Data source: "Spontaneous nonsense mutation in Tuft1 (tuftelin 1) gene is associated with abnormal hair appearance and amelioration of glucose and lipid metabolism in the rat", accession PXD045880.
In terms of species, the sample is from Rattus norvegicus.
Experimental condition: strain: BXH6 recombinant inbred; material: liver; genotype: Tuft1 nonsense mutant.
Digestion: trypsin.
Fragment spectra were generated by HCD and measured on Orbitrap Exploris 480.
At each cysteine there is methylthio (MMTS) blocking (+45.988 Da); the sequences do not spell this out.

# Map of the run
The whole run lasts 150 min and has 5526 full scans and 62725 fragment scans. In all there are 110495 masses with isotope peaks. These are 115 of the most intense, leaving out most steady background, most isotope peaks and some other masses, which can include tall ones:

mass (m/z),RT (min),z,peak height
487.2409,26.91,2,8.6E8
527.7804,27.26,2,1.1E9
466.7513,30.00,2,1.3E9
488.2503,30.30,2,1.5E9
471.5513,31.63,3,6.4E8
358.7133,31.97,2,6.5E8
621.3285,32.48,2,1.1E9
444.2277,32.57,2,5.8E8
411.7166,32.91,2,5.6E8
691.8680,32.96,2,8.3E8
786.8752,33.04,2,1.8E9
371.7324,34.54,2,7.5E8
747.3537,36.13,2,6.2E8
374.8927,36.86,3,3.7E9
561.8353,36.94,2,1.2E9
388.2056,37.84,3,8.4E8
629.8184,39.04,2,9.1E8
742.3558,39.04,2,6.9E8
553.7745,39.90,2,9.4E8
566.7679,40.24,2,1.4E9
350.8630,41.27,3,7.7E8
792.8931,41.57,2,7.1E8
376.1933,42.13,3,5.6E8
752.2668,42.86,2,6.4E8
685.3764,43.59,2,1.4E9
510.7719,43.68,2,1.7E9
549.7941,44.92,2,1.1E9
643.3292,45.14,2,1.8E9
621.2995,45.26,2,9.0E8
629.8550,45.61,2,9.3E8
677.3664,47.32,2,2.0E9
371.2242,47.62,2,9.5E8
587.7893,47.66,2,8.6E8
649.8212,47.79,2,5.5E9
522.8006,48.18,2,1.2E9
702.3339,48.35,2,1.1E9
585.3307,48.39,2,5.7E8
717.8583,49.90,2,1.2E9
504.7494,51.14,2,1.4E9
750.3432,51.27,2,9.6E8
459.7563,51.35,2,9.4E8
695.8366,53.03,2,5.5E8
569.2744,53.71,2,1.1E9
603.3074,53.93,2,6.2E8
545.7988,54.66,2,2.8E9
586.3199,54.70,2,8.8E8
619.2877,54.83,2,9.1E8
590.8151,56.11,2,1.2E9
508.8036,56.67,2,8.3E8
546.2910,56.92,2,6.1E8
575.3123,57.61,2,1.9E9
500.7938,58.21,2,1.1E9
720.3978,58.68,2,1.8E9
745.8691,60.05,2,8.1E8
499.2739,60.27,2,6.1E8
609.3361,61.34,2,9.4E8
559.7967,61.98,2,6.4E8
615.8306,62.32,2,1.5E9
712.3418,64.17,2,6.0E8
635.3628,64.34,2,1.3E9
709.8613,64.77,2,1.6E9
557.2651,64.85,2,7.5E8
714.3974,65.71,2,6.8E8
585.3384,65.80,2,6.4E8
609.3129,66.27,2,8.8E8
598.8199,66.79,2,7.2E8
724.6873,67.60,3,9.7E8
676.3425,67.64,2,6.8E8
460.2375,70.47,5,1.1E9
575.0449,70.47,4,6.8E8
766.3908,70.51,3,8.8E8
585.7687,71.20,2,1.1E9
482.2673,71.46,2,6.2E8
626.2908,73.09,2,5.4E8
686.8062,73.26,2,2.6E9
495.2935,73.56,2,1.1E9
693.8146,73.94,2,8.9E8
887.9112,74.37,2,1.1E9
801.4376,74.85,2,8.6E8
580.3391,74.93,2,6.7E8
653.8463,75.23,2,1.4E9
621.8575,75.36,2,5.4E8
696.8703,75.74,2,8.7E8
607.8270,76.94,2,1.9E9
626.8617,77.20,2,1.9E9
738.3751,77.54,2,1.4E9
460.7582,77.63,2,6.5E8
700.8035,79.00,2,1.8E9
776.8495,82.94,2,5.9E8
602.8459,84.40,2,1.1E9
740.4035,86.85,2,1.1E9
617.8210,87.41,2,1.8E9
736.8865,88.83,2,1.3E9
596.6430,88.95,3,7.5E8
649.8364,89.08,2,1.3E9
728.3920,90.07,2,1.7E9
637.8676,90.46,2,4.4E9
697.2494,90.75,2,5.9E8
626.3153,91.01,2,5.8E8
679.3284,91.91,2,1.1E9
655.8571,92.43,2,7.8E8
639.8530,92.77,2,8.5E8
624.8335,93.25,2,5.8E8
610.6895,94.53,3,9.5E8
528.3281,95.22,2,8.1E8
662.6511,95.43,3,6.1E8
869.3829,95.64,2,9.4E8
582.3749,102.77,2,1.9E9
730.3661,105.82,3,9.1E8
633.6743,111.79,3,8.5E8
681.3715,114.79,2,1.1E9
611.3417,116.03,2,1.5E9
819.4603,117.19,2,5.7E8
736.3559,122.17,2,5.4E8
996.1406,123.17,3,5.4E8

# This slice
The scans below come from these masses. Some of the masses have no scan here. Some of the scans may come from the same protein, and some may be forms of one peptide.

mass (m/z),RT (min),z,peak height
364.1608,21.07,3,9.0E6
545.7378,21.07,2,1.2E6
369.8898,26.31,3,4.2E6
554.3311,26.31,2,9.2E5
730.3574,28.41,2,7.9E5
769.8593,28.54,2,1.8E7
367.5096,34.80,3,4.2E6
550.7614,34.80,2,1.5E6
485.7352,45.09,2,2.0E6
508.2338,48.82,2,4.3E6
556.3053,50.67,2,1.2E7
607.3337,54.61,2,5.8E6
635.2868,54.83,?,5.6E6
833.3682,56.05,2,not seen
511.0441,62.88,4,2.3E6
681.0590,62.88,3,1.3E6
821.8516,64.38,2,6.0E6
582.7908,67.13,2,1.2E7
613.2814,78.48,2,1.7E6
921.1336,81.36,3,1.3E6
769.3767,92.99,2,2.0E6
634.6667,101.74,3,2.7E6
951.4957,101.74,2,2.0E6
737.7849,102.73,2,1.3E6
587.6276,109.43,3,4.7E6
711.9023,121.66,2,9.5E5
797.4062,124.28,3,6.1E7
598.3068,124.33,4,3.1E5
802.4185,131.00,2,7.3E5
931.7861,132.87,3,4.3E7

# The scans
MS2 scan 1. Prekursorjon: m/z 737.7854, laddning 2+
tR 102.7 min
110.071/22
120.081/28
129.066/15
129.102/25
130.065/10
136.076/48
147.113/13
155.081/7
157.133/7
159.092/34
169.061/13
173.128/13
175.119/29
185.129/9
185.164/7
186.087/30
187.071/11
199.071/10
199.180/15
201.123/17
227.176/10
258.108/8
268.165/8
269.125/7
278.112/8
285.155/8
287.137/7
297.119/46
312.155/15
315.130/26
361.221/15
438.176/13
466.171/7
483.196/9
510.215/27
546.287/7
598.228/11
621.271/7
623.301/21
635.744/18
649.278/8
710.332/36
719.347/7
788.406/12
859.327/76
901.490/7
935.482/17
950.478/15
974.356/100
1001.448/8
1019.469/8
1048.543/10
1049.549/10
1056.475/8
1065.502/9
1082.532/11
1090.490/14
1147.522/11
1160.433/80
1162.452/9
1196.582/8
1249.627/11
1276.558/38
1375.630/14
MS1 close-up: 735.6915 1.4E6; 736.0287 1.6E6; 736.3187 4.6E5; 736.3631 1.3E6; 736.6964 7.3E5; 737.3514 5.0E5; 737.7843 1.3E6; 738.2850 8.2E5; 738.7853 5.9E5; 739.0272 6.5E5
Interpretation: EGQWDCSLCSVR 0.99
Fragment matches: immonium W at 159.092, b2-H2O+ at 169.061, int(SL-CO) at 173.128, y1+ at 175.119, int(GQ) at 186.087, b2+ at 187.071, int(SL) at 201.123, a3+ at 287.137, b3-H2O+ at 297.119, b3+ at 315.130, y3+ at 361.221, b4-H2O+ at 483.196, y4+ at 510.215, b5-H2O+ at 598.228, y5+ at 623.301, y10-H2O++ at 635.744, y6+ at 710.332, y7+ at 859.327, y8+ at 974.356, y9+ at 1160.433

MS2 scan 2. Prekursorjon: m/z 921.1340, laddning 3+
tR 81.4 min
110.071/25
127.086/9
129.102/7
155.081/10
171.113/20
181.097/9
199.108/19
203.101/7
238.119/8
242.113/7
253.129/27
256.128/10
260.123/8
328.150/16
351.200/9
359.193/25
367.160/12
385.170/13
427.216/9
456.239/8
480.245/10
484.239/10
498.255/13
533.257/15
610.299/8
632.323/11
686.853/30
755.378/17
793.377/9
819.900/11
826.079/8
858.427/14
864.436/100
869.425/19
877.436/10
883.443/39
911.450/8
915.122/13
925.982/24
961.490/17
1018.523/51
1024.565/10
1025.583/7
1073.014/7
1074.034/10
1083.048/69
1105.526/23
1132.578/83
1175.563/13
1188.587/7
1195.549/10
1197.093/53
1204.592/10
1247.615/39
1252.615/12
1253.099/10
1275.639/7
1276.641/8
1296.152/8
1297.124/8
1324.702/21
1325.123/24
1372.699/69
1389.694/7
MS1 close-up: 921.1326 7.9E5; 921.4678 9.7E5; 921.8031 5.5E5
Interpretation: IGPTEVENALVEHPAVSESAVVSSPDK 0.99
Fragment matches: immonium H at 110.071, int(GP-CO) at 127.086, y1-H2O+ at 129.102, int(GP) at 155.081, b2+ at 171.113, int(PT-H2O) at 181.097, int(PT) at 199.108, int(GPT-H2O) at 238.119, int(GPT) at 256.128, int(PTE) at 328.150, b4-H2O+ at 351.200, y3+ at 359.193, int(GPTE) at 385.170, int(PTEV) at 427.216, b5-H2O+ at 480.245, int(PAVSE) at 484.239, b5+ at 498.255, y5+ at 533.257, y6+ at 632.323, y14++ at 686.853, y15++ at 755.378, y16++ at 819.900, y25+++ at 864.436, y17++ at 869.425, y26+++ at 883.443, b9+ at 911.450, prec-H2O+++ at 915.122, y18++ at 925.982, y19++ at 961.490, y10+ at 1018.523, y21-H2O++ at 1074.034, y21++ at 1083.048, y11+ at 1105.526, y22++ at 1132.578, y23-NH3++ at 1188.587, y23++ at 1197.093, y12+ at 1204.592, y24++ at 1247.615, y13+ at 1275.639, y13+ M+1 at 1276.641, y25++ at 1296.152, y14+ at 1372.699, b13+ at 1389.694

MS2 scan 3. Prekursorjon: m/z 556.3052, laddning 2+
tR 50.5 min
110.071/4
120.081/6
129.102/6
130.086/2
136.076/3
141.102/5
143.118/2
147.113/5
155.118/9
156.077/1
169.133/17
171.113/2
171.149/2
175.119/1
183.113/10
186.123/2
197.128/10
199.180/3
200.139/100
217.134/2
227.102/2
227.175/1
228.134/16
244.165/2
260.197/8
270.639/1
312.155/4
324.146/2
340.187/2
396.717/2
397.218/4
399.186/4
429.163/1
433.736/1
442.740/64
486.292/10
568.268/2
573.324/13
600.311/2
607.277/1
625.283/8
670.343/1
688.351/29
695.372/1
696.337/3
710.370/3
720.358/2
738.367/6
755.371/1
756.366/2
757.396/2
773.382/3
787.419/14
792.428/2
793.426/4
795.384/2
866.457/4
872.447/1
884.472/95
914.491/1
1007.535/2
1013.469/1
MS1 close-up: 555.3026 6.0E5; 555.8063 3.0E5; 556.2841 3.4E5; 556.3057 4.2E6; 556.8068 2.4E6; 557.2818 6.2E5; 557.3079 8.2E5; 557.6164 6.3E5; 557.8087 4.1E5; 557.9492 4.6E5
Interpretation: NIPVDSPELK 0.99
Fragment matches: y1-H2O+ at 129.102, y1-NH3+ at 130.086, y1+ at 147.113, int(PV-CO) at 169.133, int(PV) at 197.128, a2+ at 200.139, int(PE) at 227.102, b2+ at 228.134, y2+ at 260.197, int(PVD) at 312.155, int(PEL) at 340.187, int(PVDS) at 399.186, int(DSPE) at 429.163, y8-H2O++ at 433.736, y8++ at 442.740, y4+ at 486.292, y5+ at 573.324, int(PVDSPE) at 625.283, y6-H2O+ at 670.343, y6+ at 688.351, y7+ at 787.419, y8-H2O+ at 866.457, y8+ at 884.472

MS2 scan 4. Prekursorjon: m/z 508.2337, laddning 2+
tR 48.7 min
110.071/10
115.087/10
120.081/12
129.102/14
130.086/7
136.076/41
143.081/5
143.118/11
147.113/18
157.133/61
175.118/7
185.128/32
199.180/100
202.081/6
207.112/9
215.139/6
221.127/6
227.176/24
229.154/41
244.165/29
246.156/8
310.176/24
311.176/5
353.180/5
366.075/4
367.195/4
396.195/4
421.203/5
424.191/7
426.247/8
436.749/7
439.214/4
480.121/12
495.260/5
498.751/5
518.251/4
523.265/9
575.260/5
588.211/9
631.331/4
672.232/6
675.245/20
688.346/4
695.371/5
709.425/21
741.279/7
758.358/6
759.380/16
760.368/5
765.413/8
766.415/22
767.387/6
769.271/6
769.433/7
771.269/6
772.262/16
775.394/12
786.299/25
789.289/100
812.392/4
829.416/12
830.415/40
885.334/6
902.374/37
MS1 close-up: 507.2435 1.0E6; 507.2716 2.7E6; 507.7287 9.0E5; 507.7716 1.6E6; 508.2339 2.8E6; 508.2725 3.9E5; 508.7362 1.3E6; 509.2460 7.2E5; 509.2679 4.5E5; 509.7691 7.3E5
Interpretation: LLNSCEYK 0.99
Fragment matches: y1-H2O+ at 129.102, y1-NH3+ at 130.086, immonium Y at 136.076, y1+ at 147.113, a2+ at 199.180, int(NS) at 202.081, b2+ at 227.176, y2+ at 310.176, y3-H2O+ at 421.203, y3+ at 439.214, int(NSCE) at 480.121, y4+ at 588.211, y5+ at 675.245, y6-NH3+ at 772.262, y6+ at 789.289, y7+ at 902.374

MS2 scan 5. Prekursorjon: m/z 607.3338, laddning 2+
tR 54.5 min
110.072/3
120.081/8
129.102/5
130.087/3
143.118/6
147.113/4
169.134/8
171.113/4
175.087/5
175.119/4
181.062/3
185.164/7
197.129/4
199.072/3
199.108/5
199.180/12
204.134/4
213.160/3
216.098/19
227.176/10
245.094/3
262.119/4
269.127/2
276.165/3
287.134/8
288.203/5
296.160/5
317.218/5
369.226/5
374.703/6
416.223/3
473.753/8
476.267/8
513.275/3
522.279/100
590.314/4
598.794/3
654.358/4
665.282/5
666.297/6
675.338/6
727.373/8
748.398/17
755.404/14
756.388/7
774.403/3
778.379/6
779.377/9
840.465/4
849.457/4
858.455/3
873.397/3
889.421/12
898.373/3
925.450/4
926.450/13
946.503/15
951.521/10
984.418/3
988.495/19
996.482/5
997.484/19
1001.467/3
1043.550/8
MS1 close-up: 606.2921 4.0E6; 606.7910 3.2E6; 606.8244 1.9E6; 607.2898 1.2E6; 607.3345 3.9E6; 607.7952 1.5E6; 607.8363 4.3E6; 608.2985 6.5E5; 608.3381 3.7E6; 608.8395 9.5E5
Interpretation: AVPPTPAYELR 0.99
Fragment matches: a2+ at 143.118, b2+ at 171.113, y1+ at 175.119, y2+ at 288.203, int(PPT) at 296.160, y6++ at 374.703, y7-H2O++ at 416.223, y8++ at 473.753, y9-H2O++ at 513.275, y9++ at 522.279, y6+ at 748.398, y8+ at 946.503, y9+ at 1043.550

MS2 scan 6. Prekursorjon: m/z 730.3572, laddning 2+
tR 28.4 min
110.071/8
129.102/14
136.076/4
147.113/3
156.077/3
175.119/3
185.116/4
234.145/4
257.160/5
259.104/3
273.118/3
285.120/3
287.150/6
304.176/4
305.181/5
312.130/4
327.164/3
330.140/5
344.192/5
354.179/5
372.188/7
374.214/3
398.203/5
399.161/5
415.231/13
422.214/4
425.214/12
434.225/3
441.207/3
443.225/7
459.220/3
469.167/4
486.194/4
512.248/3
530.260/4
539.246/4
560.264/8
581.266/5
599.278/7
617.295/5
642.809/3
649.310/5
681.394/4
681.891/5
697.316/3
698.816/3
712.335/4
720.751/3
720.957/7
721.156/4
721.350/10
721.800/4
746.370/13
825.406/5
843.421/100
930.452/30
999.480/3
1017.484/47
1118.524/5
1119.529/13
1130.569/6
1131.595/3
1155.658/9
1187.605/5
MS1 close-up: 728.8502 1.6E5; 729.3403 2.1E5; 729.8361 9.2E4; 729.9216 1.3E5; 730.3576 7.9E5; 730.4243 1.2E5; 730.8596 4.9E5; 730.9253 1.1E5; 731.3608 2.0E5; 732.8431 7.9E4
Interpretation: ASGGGLSSPPGSAEASK 0.99
Fragment matches: y1-H2O+ at 129.102, y1+ at 147.113, y2+ at 234.145, int(SGGG) at 259.104, b4+ at 273.118, y3+ at 305.181, b5-H2O+ at 312.130, b5+ at 330.140, a6+ at 415.231, y9++ at 422.214, b6-H2O+ at 425.214, y4+ at 434.225, b6+ at 443.225, b7-H2O+ at 512.248, b7+ at 530.260, int(PPGSAE) at 539.246, b8-H2O+ at 599.278, y15-NH3++ at 642.809, y7+ at 649.310, prec-H2O++ at 721.350, y8+ at 746.370, y9-H2O+ at 825.406, y9+ at 843.421, y10+ at 930.452, y11-H2O+ at 999.480, y11+ at 1017.484, y12+ at 1130.569

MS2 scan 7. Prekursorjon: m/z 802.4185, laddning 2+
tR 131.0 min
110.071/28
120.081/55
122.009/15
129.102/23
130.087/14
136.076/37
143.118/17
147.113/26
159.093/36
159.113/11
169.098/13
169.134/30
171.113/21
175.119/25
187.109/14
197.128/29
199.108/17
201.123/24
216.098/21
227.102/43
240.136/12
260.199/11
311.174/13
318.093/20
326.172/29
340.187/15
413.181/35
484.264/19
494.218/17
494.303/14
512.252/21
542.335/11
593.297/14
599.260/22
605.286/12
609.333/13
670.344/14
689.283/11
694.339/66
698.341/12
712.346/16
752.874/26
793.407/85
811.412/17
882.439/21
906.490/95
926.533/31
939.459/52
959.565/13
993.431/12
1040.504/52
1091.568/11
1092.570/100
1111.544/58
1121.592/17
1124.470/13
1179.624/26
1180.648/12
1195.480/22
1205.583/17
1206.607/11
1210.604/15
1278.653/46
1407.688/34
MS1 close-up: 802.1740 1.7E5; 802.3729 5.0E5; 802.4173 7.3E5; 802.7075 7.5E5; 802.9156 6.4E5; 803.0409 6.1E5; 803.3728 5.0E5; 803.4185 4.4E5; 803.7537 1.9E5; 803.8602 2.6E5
Interpretation: VPEWWLVTVGCIR 0.90
Fragment matches: immonium W at 159.093, a2+ at 169.134, y1+ at 175.119, b2+ at 197.128, int(PE-CO) at 199.108, int(VT) at 201.123, int(PE) at 227.102, b3+ at 326.172, int(PEW) at 413.181, y4+ at 494.218, b4+ at 512.252, y5+ at 593.297, int(PEWW) at 599.260, y6+ at 694.339, int(PEWWL) at 712.346, y12++ at 752.874, y7+ at 793.407, b6+ at 811.412, y8+ at 906.490, y9+ at 1092.570, y10+ at 1278.653, y11+ at 1407.688

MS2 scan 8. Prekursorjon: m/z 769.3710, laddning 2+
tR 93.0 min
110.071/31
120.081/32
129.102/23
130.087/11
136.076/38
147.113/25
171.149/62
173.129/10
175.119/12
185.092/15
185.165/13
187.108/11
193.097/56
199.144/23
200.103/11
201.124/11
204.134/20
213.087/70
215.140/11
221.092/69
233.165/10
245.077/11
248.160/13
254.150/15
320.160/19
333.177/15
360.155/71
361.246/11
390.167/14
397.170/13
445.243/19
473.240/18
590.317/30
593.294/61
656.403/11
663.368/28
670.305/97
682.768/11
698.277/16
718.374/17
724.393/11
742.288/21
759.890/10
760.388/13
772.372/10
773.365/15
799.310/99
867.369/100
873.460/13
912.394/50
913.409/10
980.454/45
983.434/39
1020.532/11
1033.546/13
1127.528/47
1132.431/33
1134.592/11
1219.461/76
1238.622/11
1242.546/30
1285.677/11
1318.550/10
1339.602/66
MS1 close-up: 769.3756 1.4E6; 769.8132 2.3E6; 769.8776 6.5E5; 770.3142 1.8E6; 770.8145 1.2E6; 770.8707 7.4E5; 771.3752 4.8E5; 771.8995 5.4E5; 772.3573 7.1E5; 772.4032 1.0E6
Interpretation: VVPDFICQGGDITK 0.99
Fragment matches: immonium F at 120.081, y1-H2O+ at 129.102, y1-NH3+ at 130.087, y1+ at 147.113, a2+ at 171.149, b2+ at 199.144, y2+ at 248.160, int(PDF) at 360.155, y3+ at 361.246, int(PDFI) at 473.240, y6+ at 590.317, y12++ at 670.305, y7+ at 718.374, y8+ at 867.369, y9+ at 980.454, y10+ at 1127.528, y11+ at 1242.546, y12+ at 1339.602
Likely interfering peptide: GYVSCALGCPYEGK [z=2] - y2+ at 204.134, b2+ at 221.092, b3+ at 320.160, y3+ at 333.177, y5+ at 593.294, y6+ at 742.288, y7+ at 799.310, y8+ at 912.394, y9+ at 983.434, y10+ at 1132.431, y11+ at 1219.461

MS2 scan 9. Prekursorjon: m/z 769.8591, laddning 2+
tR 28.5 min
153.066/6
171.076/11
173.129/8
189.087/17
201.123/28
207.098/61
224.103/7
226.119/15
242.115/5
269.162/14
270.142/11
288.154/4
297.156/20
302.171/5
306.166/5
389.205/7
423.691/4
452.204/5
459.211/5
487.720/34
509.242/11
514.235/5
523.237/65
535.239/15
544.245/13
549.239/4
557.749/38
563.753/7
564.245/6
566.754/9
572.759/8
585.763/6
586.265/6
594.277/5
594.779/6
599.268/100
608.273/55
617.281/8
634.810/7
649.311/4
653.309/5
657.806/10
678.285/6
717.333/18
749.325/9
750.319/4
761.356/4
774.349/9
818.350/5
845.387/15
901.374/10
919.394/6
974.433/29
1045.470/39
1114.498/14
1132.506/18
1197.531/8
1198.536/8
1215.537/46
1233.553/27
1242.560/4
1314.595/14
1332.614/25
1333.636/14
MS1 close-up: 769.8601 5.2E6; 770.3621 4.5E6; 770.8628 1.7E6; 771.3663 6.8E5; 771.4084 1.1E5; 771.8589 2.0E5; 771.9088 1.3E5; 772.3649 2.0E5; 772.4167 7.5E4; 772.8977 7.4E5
Interpretation: AGPAPDHQAEASTVTS 0.99
Fragment matches: int(TV-CO) at 173.129, y2-H2O+ at 189.087, int(TV) at 201.123, y2+ at 207.098, b3+ at 226.119, a4+ at 269.162, y3-H2O+ at 288.154, b4+ at 297.156, int(TVT) at 302.171, y3+ at 306.166, y4-H2O+ at 389.205, b10++ at 487.720, b11-H2O++ at 514.235, b11++ at 523.237, int(PDHQA) at 549.239, b12-H2O++ at 557.749, b12++ at 566.754, b13-H2O++ at 608.273, b13++ at 617.281, b14-H2O++ at 657.806, int(PDHQAE) at 678.285, b15++ at 717.333, b8+ at 774.349, b9+ at 845.387, b10+ at 974.433, b11+ at 1045.470, b12-H2O+ at 1114.498, b12+ at 1132.506, b13-H2O+ at 1215.537, b13+ at 1233.553, y12+ at 1242.560, b14-H2O+ at 1314.595, b14+ at 1332.614

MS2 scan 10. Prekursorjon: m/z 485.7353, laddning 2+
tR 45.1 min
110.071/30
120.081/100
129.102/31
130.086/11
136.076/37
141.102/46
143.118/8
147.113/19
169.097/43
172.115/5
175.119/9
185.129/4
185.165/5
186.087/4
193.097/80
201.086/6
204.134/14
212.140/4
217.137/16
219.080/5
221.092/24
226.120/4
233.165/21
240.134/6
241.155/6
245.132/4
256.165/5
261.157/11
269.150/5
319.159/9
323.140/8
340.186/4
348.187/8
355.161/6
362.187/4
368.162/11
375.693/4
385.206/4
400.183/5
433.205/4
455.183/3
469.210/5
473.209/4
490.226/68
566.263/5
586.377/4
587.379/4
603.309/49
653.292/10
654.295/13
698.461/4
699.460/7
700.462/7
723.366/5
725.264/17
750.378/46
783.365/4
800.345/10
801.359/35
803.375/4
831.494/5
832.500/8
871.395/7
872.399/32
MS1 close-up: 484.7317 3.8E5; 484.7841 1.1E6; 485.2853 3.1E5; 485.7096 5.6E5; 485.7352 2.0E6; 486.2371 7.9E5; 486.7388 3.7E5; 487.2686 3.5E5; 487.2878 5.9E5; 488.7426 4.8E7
Interpretation: GYFLGNDGK 0.99
Fragment matches: immonium F at 120.081, y1-H2O+ at 129.102, y1-NH3+ at 130.086, immonium Y at 136.076, y1+ at 147.113, a2+ at 193.097, y2+ at 204.134, b2+ at 221.092, int(FL-CO) at 233.165, int(FL) at 261.157, y3+ at 319.159, b3+ at 368.162, y7++ at 375.693, int(LGND) at 400.183, y4+ at 433.205, y5+ at 490.226, y6+ at 603.309, y7+ at 750.378

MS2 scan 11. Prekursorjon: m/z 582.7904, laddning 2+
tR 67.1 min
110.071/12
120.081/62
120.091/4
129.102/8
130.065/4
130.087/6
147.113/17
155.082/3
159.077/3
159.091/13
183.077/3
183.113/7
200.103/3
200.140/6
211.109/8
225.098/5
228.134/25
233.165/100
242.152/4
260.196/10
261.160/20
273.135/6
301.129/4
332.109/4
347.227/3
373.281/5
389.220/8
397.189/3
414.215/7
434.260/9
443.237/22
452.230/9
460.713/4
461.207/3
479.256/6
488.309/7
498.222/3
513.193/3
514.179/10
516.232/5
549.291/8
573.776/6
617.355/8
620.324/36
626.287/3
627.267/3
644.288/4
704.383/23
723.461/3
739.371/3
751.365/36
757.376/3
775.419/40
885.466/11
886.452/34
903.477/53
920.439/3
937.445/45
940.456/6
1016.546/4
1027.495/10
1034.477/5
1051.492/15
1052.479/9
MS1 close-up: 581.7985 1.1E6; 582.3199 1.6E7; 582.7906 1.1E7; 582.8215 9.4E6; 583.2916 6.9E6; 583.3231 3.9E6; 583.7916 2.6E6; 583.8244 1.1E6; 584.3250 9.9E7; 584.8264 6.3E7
Interpretation: INWMADSSLK 0.99
Fragment matches: y1-H2O+ at 129.102, y1-NH3+ at 130.087, y1+ at 147.113, immonium W at 159.091, a2+ at 200.140, b2-NH3+ at 211.109, b2+ at 228.134, y2+ at 260.196, y3+ at 347.227, b3-NH3+ at 397.189, b3+ at 414.215, y4+ at 434.260, y8-NH3++ at 460.713, y5+ at 549.291, prec-H2O++ at 573.776, y6+ at 620.324, y7+ at 751.365, y8+ at 937.445, y9-NH3+ at 1034.477, y9+ at 1051.492
Likely interfering peptide: FIQASEDLLK [z=2] - b2+ at 261.160, y3+ at 373.281, b3+ at 389.220, y4+ at 488.309, y5+ at 617.355, y6+ at 704.383, y7+ at 775.419, y8+ at 903.477

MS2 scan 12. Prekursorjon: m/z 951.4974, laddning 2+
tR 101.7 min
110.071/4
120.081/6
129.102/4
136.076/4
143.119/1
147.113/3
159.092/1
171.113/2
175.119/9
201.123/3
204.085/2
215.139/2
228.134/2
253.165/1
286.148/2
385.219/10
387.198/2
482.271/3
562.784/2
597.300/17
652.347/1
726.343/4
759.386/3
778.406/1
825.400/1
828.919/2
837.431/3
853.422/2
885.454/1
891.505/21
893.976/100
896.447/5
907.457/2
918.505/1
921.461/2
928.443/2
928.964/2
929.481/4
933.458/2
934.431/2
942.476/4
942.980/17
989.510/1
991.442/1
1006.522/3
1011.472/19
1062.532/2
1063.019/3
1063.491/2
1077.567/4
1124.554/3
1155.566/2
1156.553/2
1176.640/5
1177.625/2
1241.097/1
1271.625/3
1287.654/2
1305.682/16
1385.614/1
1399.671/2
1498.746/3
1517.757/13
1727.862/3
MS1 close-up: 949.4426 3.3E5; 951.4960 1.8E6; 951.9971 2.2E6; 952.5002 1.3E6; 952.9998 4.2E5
Interpretation: DLRPDEVADLFQVTQR 0.99
Fragment matches: immonium F at 120.081, int(VA-CO) at 143.119, int(VA) at 171.113, y1+ at 175.119, a2+ at 201.123, int(QV) at 228.134, y2-NH3+ at 286.148, b3+ at 385.219, y3-NH3+ at 387.198, b4+ at 482.271, b10++ at 562.784, b5+ at 597.300, b6+ at 726.343, y13++ at 759.386, b7+ at 825.400, y14-NH3++ at 828.919, y14++ at 837.431, y15-NH3++ at 885.454, y7+ at 891.505, y15++ at 893.976, b8+ at 896.447, prec-H2O++ at 942.476, prec-NH3++ at 942.980, y8-NH3+ at 989.510, y8+ at 1006.522, b9+ at 1011.472, y9+ at 1077.567, b10+ at 1124.554, y10+ at 1176.640, b11+ at 1271.625, y11-H2O+ at 1287.654, y11+ at 1305.682, b12+ at 1399.671, b13+ at 1498.746, y13+ at 1517.757, b15+ at 1727.862

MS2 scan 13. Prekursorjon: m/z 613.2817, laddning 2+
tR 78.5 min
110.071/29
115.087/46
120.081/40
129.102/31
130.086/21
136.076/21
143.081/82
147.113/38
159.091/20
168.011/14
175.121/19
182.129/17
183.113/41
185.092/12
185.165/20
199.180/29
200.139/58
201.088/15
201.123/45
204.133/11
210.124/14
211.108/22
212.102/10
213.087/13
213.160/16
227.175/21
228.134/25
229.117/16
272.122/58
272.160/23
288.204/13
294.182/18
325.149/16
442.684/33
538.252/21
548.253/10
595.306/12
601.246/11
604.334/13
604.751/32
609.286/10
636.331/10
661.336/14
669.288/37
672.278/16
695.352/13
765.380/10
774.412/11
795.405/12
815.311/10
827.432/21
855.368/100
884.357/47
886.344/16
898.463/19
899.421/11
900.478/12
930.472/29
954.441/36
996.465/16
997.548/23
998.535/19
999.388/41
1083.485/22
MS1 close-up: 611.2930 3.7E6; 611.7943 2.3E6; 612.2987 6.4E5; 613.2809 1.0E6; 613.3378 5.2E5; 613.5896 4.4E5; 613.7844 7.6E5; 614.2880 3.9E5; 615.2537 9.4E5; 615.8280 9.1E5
Interpretation: AAEVWMDEFK 0.99
Fragment matches: a2+ at 115.087, immonium F at 120.081, y1-H2O+ at 129.102, y1-NH3+ at 130.086, b2+ at 143.081, y1+ at 147.113, immonium W at 159.091, b3+ at 272.122, y2+ at 294.182, y4+ at 538.252, y5+ at 669.288, y6+ at 855.368, y7+ at 954.441, y8+ at 1083.485

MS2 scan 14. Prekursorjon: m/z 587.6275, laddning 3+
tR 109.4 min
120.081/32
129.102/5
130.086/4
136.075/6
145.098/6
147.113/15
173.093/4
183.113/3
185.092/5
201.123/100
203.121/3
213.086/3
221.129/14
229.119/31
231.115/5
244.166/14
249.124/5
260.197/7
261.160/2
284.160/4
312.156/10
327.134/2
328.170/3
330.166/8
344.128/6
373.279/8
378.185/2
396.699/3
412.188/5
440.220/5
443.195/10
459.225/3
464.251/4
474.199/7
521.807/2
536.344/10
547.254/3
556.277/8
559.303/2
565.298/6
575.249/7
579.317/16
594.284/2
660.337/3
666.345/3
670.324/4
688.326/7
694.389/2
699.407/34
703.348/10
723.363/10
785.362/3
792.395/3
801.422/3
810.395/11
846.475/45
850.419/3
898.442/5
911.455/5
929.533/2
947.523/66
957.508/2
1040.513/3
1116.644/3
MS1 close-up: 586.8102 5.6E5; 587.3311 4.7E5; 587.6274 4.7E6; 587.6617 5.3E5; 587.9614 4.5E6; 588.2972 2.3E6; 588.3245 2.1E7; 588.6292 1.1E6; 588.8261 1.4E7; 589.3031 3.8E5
Interpretation: DPMVIFFTSGTTGYPK 0.99
Fragment matches: immonium F at 120.081, y1-H2O+ at 129.102, y1-NH3+ at 130.086, immonium Y at 136.075, y1+ at 147.113, a2+ at 185.092, b2+ at 213.086, y2+ at 244.166, int(PMV) at 328.170, b3+ at 344.128, y8-H2O++ at 396.699, b4+ at 443.195, y4+ at 464.251, b5+ at 556.277, y5+ at 565.298, y11-H2O++ at 594.284, y6+ at 666.345, b6+ at 703.348, y7+ at 723.363, y8-H2O+ at 792.395, y8+ at 810.395, b7+ at 850.419, y9+ at 911.455, y10-H2O+ at 1040.513

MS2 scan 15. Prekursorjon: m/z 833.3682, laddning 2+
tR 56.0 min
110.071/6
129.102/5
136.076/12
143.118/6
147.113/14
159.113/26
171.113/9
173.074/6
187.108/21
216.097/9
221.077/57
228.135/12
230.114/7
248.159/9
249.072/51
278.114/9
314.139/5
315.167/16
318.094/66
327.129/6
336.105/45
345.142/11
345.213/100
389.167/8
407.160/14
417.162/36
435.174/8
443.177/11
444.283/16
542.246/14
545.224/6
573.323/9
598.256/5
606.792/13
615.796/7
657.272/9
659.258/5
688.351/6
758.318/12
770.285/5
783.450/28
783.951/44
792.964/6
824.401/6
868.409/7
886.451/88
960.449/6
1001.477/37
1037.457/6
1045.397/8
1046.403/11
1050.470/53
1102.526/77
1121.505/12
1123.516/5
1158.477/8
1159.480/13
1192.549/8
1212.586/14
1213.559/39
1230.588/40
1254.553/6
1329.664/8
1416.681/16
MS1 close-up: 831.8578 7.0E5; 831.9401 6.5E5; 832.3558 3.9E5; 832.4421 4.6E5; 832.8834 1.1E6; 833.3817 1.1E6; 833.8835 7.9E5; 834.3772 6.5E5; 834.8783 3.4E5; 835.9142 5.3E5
Interpretation: SQEEAAPCSPTSSLGR 0.90
Fragment matches: b2+ at 216.097, b3-H2O+ at 327.129, b3+ at 345.142, b5+ at 545.224, b6-H2O+ at 598.256, b10+ at 1046.403, y10+ at 1050.470, y11+ at 1121.505, y12+ at 1192.549

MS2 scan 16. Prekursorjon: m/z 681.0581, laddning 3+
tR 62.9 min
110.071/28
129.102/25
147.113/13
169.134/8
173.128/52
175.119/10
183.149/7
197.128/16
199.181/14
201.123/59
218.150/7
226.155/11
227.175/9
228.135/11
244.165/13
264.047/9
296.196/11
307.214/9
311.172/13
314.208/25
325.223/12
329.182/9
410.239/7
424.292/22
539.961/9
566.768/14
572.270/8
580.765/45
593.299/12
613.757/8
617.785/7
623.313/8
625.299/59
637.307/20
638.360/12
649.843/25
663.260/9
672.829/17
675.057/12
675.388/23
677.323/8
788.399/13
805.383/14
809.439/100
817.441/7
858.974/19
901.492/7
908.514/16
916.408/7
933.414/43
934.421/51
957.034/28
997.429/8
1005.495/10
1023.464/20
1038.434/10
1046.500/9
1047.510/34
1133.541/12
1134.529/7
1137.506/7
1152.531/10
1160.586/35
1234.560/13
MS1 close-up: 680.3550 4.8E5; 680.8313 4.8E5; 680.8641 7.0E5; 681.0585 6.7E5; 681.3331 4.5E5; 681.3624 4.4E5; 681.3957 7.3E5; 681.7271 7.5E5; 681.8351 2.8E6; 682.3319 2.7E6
Interpretation: KPVVPGHVLVCPLRPVER 0.90
Fragment matches: immonium H at 110.071, y1+ at 175.119, b2+ at 226.155, int(PVV) at 296.196, b3-H2O+ at 307.214, b3+ at 325.223, b4+ at 424.292, y17+++ at 638.360, prec-H2O+++ at 675.057, prec-NH3+++ at 675.388, y14++ at 809.439, y15++ at 858.974, y16++ at 908.514, y17++ at 957.034

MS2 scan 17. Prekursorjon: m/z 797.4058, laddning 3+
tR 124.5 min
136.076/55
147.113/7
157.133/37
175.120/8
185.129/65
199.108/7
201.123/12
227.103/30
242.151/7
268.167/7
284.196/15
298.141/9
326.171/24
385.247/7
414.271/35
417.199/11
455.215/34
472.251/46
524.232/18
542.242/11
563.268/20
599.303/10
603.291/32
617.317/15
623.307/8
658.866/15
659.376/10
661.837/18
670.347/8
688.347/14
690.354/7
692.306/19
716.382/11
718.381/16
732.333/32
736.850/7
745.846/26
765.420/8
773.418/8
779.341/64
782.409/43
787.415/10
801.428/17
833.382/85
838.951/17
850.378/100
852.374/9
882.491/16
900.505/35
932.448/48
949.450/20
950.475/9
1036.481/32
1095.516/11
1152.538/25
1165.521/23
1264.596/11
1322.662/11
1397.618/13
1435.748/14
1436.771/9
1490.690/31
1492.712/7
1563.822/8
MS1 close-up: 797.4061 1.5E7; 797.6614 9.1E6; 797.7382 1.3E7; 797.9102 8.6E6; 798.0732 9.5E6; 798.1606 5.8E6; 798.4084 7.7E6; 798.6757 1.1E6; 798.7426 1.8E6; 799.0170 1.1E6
Interpretation: AIVTTDSLVPEVESVASECPGLK 0.99
Fragment matches: y1+ at 147.113, a2+ at 157.133, b2+ at 185.129, int(PE-CO) at 199.108, int(VT) at 201.123, int(PE) at 227.103, int(PGL) at 268.167, b3+ at 284.196, int(VPE) at 326.171, b4+ at 385.247, y4+ at 414.271, int(VTTD) at 417.199, int(PEVE) at 455.215, int(PEVES) at 542.242, y5+ at 563.268, b7-H2O+ at 670.347, b7+ at 688.347, y6+ at 692.306, y14-H2O++ at 736.850, y14++ at 745.846, y7+ at 779.341, b8+ at 801.428, y8+ at 850.378, b9-H2O+ at 882.491, b9+ at 900.505, y9+ at 949.450, y10+ at 1036.481, y11+ at 1165.521, y12+ at 1264.596, y14+ at 1490.690

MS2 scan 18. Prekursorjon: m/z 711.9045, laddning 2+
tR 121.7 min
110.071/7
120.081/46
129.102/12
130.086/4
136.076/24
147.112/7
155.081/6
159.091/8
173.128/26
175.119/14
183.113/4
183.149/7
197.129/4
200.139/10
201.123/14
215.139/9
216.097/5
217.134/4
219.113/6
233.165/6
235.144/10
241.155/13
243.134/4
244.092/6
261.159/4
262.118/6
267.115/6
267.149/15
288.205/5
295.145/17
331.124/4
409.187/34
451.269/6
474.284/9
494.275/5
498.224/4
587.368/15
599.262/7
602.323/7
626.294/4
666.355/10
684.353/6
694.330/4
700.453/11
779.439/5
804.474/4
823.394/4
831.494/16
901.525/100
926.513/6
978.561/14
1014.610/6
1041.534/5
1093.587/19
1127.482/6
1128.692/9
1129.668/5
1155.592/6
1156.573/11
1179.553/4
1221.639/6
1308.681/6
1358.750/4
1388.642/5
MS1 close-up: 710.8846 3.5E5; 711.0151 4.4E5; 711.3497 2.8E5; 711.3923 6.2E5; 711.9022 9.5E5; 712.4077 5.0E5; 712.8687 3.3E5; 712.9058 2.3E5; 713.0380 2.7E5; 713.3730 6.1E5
Interpretation: FFNIPFLQLQR 0.98
Fragment matches: immonium F at 120.081, y1+ at 175.119, a2+ at 267.149, b2+ at 295.145, b3+ at 409.187, y7++ at 451.269, y6+ at 804.474, y7+ at 901.525, y8+ at 1014.610

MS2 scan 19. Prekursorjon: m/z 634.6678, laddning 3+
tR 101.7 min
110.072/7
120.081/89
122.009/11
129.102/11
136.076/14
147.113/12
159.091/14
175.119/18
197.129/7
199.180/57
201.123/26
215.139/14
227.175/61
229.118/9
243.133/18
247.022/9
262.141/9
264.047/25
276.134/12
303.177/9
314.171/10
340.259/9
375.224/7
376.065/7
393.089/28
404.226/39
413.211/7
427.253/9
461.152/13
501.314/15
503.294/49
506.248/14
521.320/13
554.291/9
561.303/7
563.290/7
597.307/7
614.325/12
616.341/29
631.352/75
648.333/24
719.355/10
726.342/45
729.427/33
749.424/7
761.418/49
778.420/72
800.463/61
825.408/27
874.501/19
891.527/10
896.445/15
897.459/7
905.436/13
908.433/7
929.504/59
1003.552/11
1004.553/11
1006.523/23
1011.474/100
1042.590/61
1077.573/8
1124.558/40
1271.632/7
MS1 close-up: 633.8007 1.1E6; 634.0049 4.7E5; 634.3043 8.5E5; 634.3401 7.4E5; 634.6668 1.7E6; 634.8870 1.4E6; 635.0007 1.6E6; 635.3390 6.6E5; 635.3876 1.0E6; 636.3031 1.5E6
The same neutral mass as scan 12, in a different charge state and at about the same time. Recurring here: scan 12's b7+, b8+, b9+, b10+, b11+, y1+, y8+ and y9+.
Interpretation: DLRPDEVADLFQVTQR 0.90
Fragment matches: immonium F at 120.081, y1+ at 175.119, a2+ at 201.123, b2+ at 229.118, int(FQ) at 276.134, y2+ at 303.177, y3+ at 404.226, b7++ at 413.211, y4+ at 503.294, b9++ at 506.248, b5+ at 597.307, y5-NH3+ at 614.325, y5+ at 631.352, b6+ at 726.342, y6+ at 778.420, b7+ at 825.408, b8+ at 896.445, y8+ at 1006.523, b9+ at 1011.474, y9+ at 1077.573, b10+ at 1124.558, b11+ at 1271.632
Likely interfering peptide: LLLEALDVNIR [z=2] - b2+ at 227.175, b3+ at 340.259, y4+ at 501.314, y5+ at 616.341, y6+ at 729.427, y7+ at 800.463, y8+ at 929.504, y9+ at 1042.590

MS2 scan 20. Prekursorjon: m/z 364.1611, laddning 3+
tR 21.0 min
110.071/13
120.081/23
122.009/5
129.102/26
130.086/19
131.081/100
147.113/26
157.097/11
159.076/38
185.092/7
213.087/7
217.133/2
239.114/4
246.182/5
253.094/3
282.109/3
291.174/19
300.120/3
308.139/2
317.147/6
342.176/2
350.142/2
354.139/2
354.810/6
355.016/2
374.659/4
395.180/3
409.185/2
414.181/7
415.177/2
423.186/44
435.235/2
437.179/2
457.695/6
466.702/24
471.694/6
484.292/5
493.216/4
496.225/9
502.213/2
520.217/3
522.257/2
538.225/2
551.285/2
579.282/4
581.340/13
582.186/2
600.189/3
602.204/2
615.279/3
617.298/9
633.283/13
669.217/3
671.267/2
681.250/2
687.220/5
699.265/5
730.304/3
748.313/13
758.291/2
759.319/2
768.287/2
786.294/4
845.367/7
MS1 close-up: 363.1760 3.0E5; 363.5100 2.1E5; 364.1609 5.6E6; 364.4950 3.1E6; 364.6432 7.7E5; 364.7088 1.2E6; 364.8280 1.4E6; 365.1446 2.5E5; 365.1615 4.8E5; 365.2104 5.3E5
Interpretation: SASPDHTCVK 0.99
Fragment matches: immonium H at 110.071, y1-H2O+ at 129.102, y1-NH3+ at 130.086, a2+ at 131.081, y1+ at 147.113, int(SP-CO) at 157.097, b2+ at 159.076, int(SP) at 185.092, int(PD) at 213.087, int(HT) at 239.114, y2+ at 246.182, int(DH) at 253.094, int(SPD-H2O) at 282.109, int(SPD) at 300.120, y5-H2O++ at 308.139, y5++ at 317.147, int(DHT) at 354.139, y6++ at 374.659, y3+ at 395.180, y7-H2O++ at 414.181, y7++ at 423.186, int(SPDH) at 437.179, y8-H2O++ at 457.695, y8++ at 466.702, y9-H2O++ at 493.216, y4+ at 496.225, int(PDHTC) at 600.189, y5-H2O+ at 615.279, y5+ at 633.283, y6-H2O+ at 730.304, y6+ at 748.313, y7+ at 845.367

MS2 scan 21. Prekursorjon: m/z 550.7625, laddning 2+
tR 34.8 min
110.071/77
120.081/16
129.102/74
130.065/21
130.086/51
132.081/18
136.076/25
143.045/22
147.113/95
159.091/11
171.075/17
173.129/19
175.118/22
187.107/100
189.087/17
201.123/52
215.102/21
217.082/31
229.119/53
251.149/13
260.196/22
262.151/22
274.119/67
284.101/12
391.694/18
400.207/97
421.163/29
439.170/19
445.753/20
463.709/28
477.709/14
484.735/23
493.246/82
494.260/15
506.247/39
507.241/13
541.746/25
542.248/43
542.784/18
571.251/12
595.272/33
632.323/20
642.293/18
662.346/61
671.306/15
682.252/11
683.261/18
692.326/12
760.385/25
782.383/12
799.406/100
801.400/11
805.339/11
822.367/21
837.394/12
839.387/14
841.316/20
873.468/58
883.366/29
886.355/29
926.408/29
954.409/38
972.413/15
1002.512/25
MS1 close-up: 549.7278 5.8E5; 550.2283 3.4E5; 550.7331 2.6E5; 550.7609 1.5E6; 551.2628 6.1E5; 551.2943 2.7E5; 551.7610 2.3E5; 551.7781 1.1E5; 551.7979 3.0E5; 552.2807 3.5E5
Interpretation: DWHRPCLK 0.99
Fragment matches: immonium H at 110.071, y1-H2O+ at 129.102, y1-NH3+ at 130.086, y1+ at 147.113, immonium W at 159.091, y2+ at 260.196, a2+ at 274.119, b2-H2O+ at 284.101, y6-NH3++ at 391.694, y6++ at 400.207, b6++ at 421.163, b3+ at 439.170, b7++ at 477.709, y7-NH3++ at 484.735, y7++ at 493.246, y4+ at 506.247, prec-NH3++ at 542.248, b4+ at 595.272, y5+ at 662.346, b5+ at 692.326, y6-NH3+ at 782.383, y6+ at 799.406, b6+ at 841.316, a7+ at 926.408, b7+ at 954.409

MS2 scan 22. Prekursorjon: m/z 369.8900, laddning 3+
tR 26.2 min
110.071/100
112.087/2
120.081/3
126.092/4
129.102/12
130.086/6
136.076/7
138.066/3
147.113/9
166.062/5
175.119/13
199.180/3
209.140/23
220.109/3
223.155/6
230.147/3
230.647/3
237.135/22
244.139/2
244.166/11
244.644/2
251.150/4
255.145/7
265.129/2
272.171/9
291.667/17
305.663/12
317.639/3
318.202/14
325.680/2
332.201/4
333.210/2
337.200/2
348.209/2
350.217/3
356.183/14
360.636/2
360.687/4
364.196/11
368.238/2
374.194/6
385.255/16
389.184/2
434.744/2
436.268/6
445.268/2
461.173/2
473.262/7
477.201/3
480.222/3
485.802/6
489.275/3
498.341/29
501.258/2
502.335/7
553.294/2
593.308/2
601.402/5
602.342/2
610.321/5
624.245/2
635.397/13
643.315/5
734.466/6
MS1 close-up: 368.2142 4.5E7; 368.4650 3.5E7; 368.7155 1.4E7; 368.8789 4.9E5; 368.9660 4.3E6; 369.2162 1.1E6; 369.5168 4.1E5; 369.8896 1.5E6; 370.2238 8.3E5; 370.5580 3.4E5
Interpretation: HVHVHILPR 0.99
Fragment matches: immonium H at 110.071, immonium R-NH3 at 112.087, y1+ at 175.119, a2+ at 209.140, int(HI-CO) at 223.155, b2+ at 237.135, int(HI) at 251.150, y2-NH3+ at 255.145, y2+ at 272.171, b5++ at 305.663, y5++ at 318.202, int(VHI) at 350.217, b3-H2O+ at 356.183, b3+ at 374.194, y3+ at 385.255, y7++ at 436.268, a4+ at 445.268, b4+ at 473.262, y8++ at 485.802, y4+ at 498.341, b5+ at 610.321, y5+ at 635.397, y6+ at 734.466

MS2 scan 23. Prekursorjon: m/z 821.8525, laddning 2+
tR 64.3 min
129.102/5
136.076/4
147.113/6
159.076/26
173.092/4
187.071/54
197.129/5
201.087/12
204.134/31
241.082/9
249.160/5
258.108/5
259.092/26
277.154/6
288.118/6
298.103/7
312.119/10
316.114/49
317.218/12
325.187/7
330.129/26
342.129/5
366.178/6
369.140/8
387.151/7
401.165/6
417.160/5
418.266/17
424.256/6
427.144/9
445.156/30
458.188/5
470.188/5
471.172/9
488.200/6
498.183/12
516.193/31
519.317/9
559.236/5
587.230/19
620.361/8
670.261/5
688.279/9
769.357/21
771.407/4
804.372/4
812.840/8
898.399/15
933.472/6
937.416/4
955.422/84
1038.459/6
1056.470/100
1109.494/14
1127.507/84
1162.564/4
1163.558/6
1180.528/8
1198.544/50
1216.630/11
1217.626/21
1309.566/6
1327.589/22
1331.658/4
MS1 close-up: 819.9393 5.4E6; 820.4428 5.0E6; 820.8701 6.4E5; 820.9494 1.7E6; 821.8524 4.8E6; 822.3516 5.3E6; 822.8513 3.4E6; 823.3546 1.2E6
Interpretation: DAEEAATGECTTTLGK 0.99
Fragment matches: y1-H2O+ at 129.102, y1+ at 147.113, a2+ at 159.076, int(AT) at 173.092, b2+ at 187.071, int(AE) at 201.087, y2+ at 204.134, int(EE-H2O) at 241.082, int(EE) at 259.092, a3+ at 288.118, b3-H2O+ at 298.103, int(AEE-H2O) at 312.119, b3+ at 316.114, y3+ at 317.218, int(AEE) at 330.129, int(AEEA) at 401.165, a4+ at 417.160, y4+ at 418.266, b4-H2O+ at 427.144, b4+ at 445.156, a5+ at 488.200, b5-H2O+ at 498.183, b5+ at 516.193, y5+ at 519.317, a6+ at 559.236, b6+ at 587.230, y6+ at 620.361, b7+ at 688.279, y7+ at 769.357, prec-H2O++ at 812.840, y8+ at 898.399, y9-H2O+ at 937.416, y9+ at 955.422, y10-H2O+ at 1038.459, y10+ at 1056.470, y11-H2O+ at 1109.494, y11+ at 1127.507, y12-H2O+ at 1180.528, y12+ at 1198.544, y13-H2O+ at 1309.566, y13+ at 1327.589

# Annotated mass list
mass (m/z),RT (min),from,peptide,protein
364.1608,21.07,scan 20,SASPDHTCVK,Acsm1
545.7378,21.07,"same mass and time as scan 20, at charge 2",SASPDHTCVK,Acsm1
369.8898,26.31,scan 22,HVHVHILPR,Fhit
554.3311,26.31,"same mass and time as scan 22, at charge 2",HVHVHILPR,Fhit
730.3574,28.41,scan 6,ASGGGLSSPPGSAEASK,Bin2
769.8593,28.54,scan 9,AGPAPDHQAEASTVTS,a variant or close relative of T-kininogen 2 (P08932)
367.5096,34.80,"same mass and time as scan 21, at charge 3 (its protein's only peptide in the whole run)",DWHRPCLK,Crip1 (rests on one peptide)
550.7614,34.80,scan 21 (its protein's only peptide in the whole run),DWHRPCLK,Crip1 (rests on one peptide)
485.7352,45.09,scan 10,GYFLGNDGK,F10
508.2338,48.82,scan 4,LLNSCEYK,T-kininogen 2 (P08932) (or a close relative)
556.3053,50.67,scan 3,NIPVDSPELK,T-kininogen 2 (P08932) (or a close relative)
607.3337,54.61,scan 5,AVPPTPAYELR,Mlycd
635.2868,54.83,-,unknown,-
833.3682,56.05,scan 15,SQEEAAPCSPTSSLGR,Bin2
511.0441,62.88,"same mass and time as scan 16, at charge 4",KPVVPGHVLVCPLRPVER,a variant or close relative of Fhit
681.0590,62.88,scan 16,KPVVPGHVLVCPLRPVER,a variant or close relative of Fhit
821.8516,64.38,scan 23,DAEEAATGECTTTLGK,T-kininogen 2 (P08932) (or a close relative)
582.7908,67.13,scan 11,INWMADSSLK,Mlycd
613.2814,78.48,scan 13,AAEVWMDEFK,Galnt2
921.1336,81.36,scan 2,IGPTEVENALVEHPAVSESAVVSSPDK,Acsm1
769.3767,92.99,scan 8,VVPDFICQGGDITK,Ranbp2
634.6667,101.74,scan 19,DLRPDEVADLFQVTQR,Fhit
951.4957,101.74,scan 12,DLRPDEVADLFQVTQR,Fhit
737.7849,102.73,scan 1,EGQWDCSLCSVR,Ranbp2
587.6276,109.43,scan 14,DPMVIFFTSGTTGYPK,Acsm1
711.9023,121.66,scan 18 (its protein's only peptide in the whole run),FFNIPFLQLQR,Rabl6 (rests on one peptide)
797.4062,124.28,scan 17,AIVTTDSLVPEVESVASECPGLK,Acsm1
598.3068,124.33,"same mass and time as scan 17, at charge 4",AIVTTDSLVPEVESVASECPGLK,Acsm1
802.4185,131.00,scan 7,VPEWWLVTVGCIR,Acsm1
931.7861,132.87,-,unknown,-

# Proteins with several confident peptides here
- Scans 1 and 8: 2 peptides of E3 SUMO-protein ligase RanBP2 (Ranbp2, A0A8I5YC36). These scans cover residues 1534-1545 and 3006-3019 of its 3114 residues.
- Scans 2, 7, 14, 17 and 20: 5 peptides of medium-chain acyl-CoA ligase (Acsm1, B5DFA3). These scans cover residues 121-133, 161-183, 205-214, 219-234 and 479-505 of its 577 residues.
- Scans 3, 4, 9 and 23: 4 peptides of T-kininogen 2 (P08932) or of its close relatives.
- Scans 5 and 11: 2 peptides of Malonyl-CoA decarboxylase, mitochondrial (Mlycd, Q920F5). These scans cover residues 46-56 and 432-441 of its 492 residues.
- Scans 6 and 15: 2 peptides of Bridging integrator 2 (Bin2, Q68FR2). These scans cover residues 375-390 and 438-454 of its 507 residues.
- Scans 12, 16, 19 and 22: 3 peptides of Bis(5'-adenosyl)-triphosphatase (Fhit, Q9JIX3) or of its close relatives.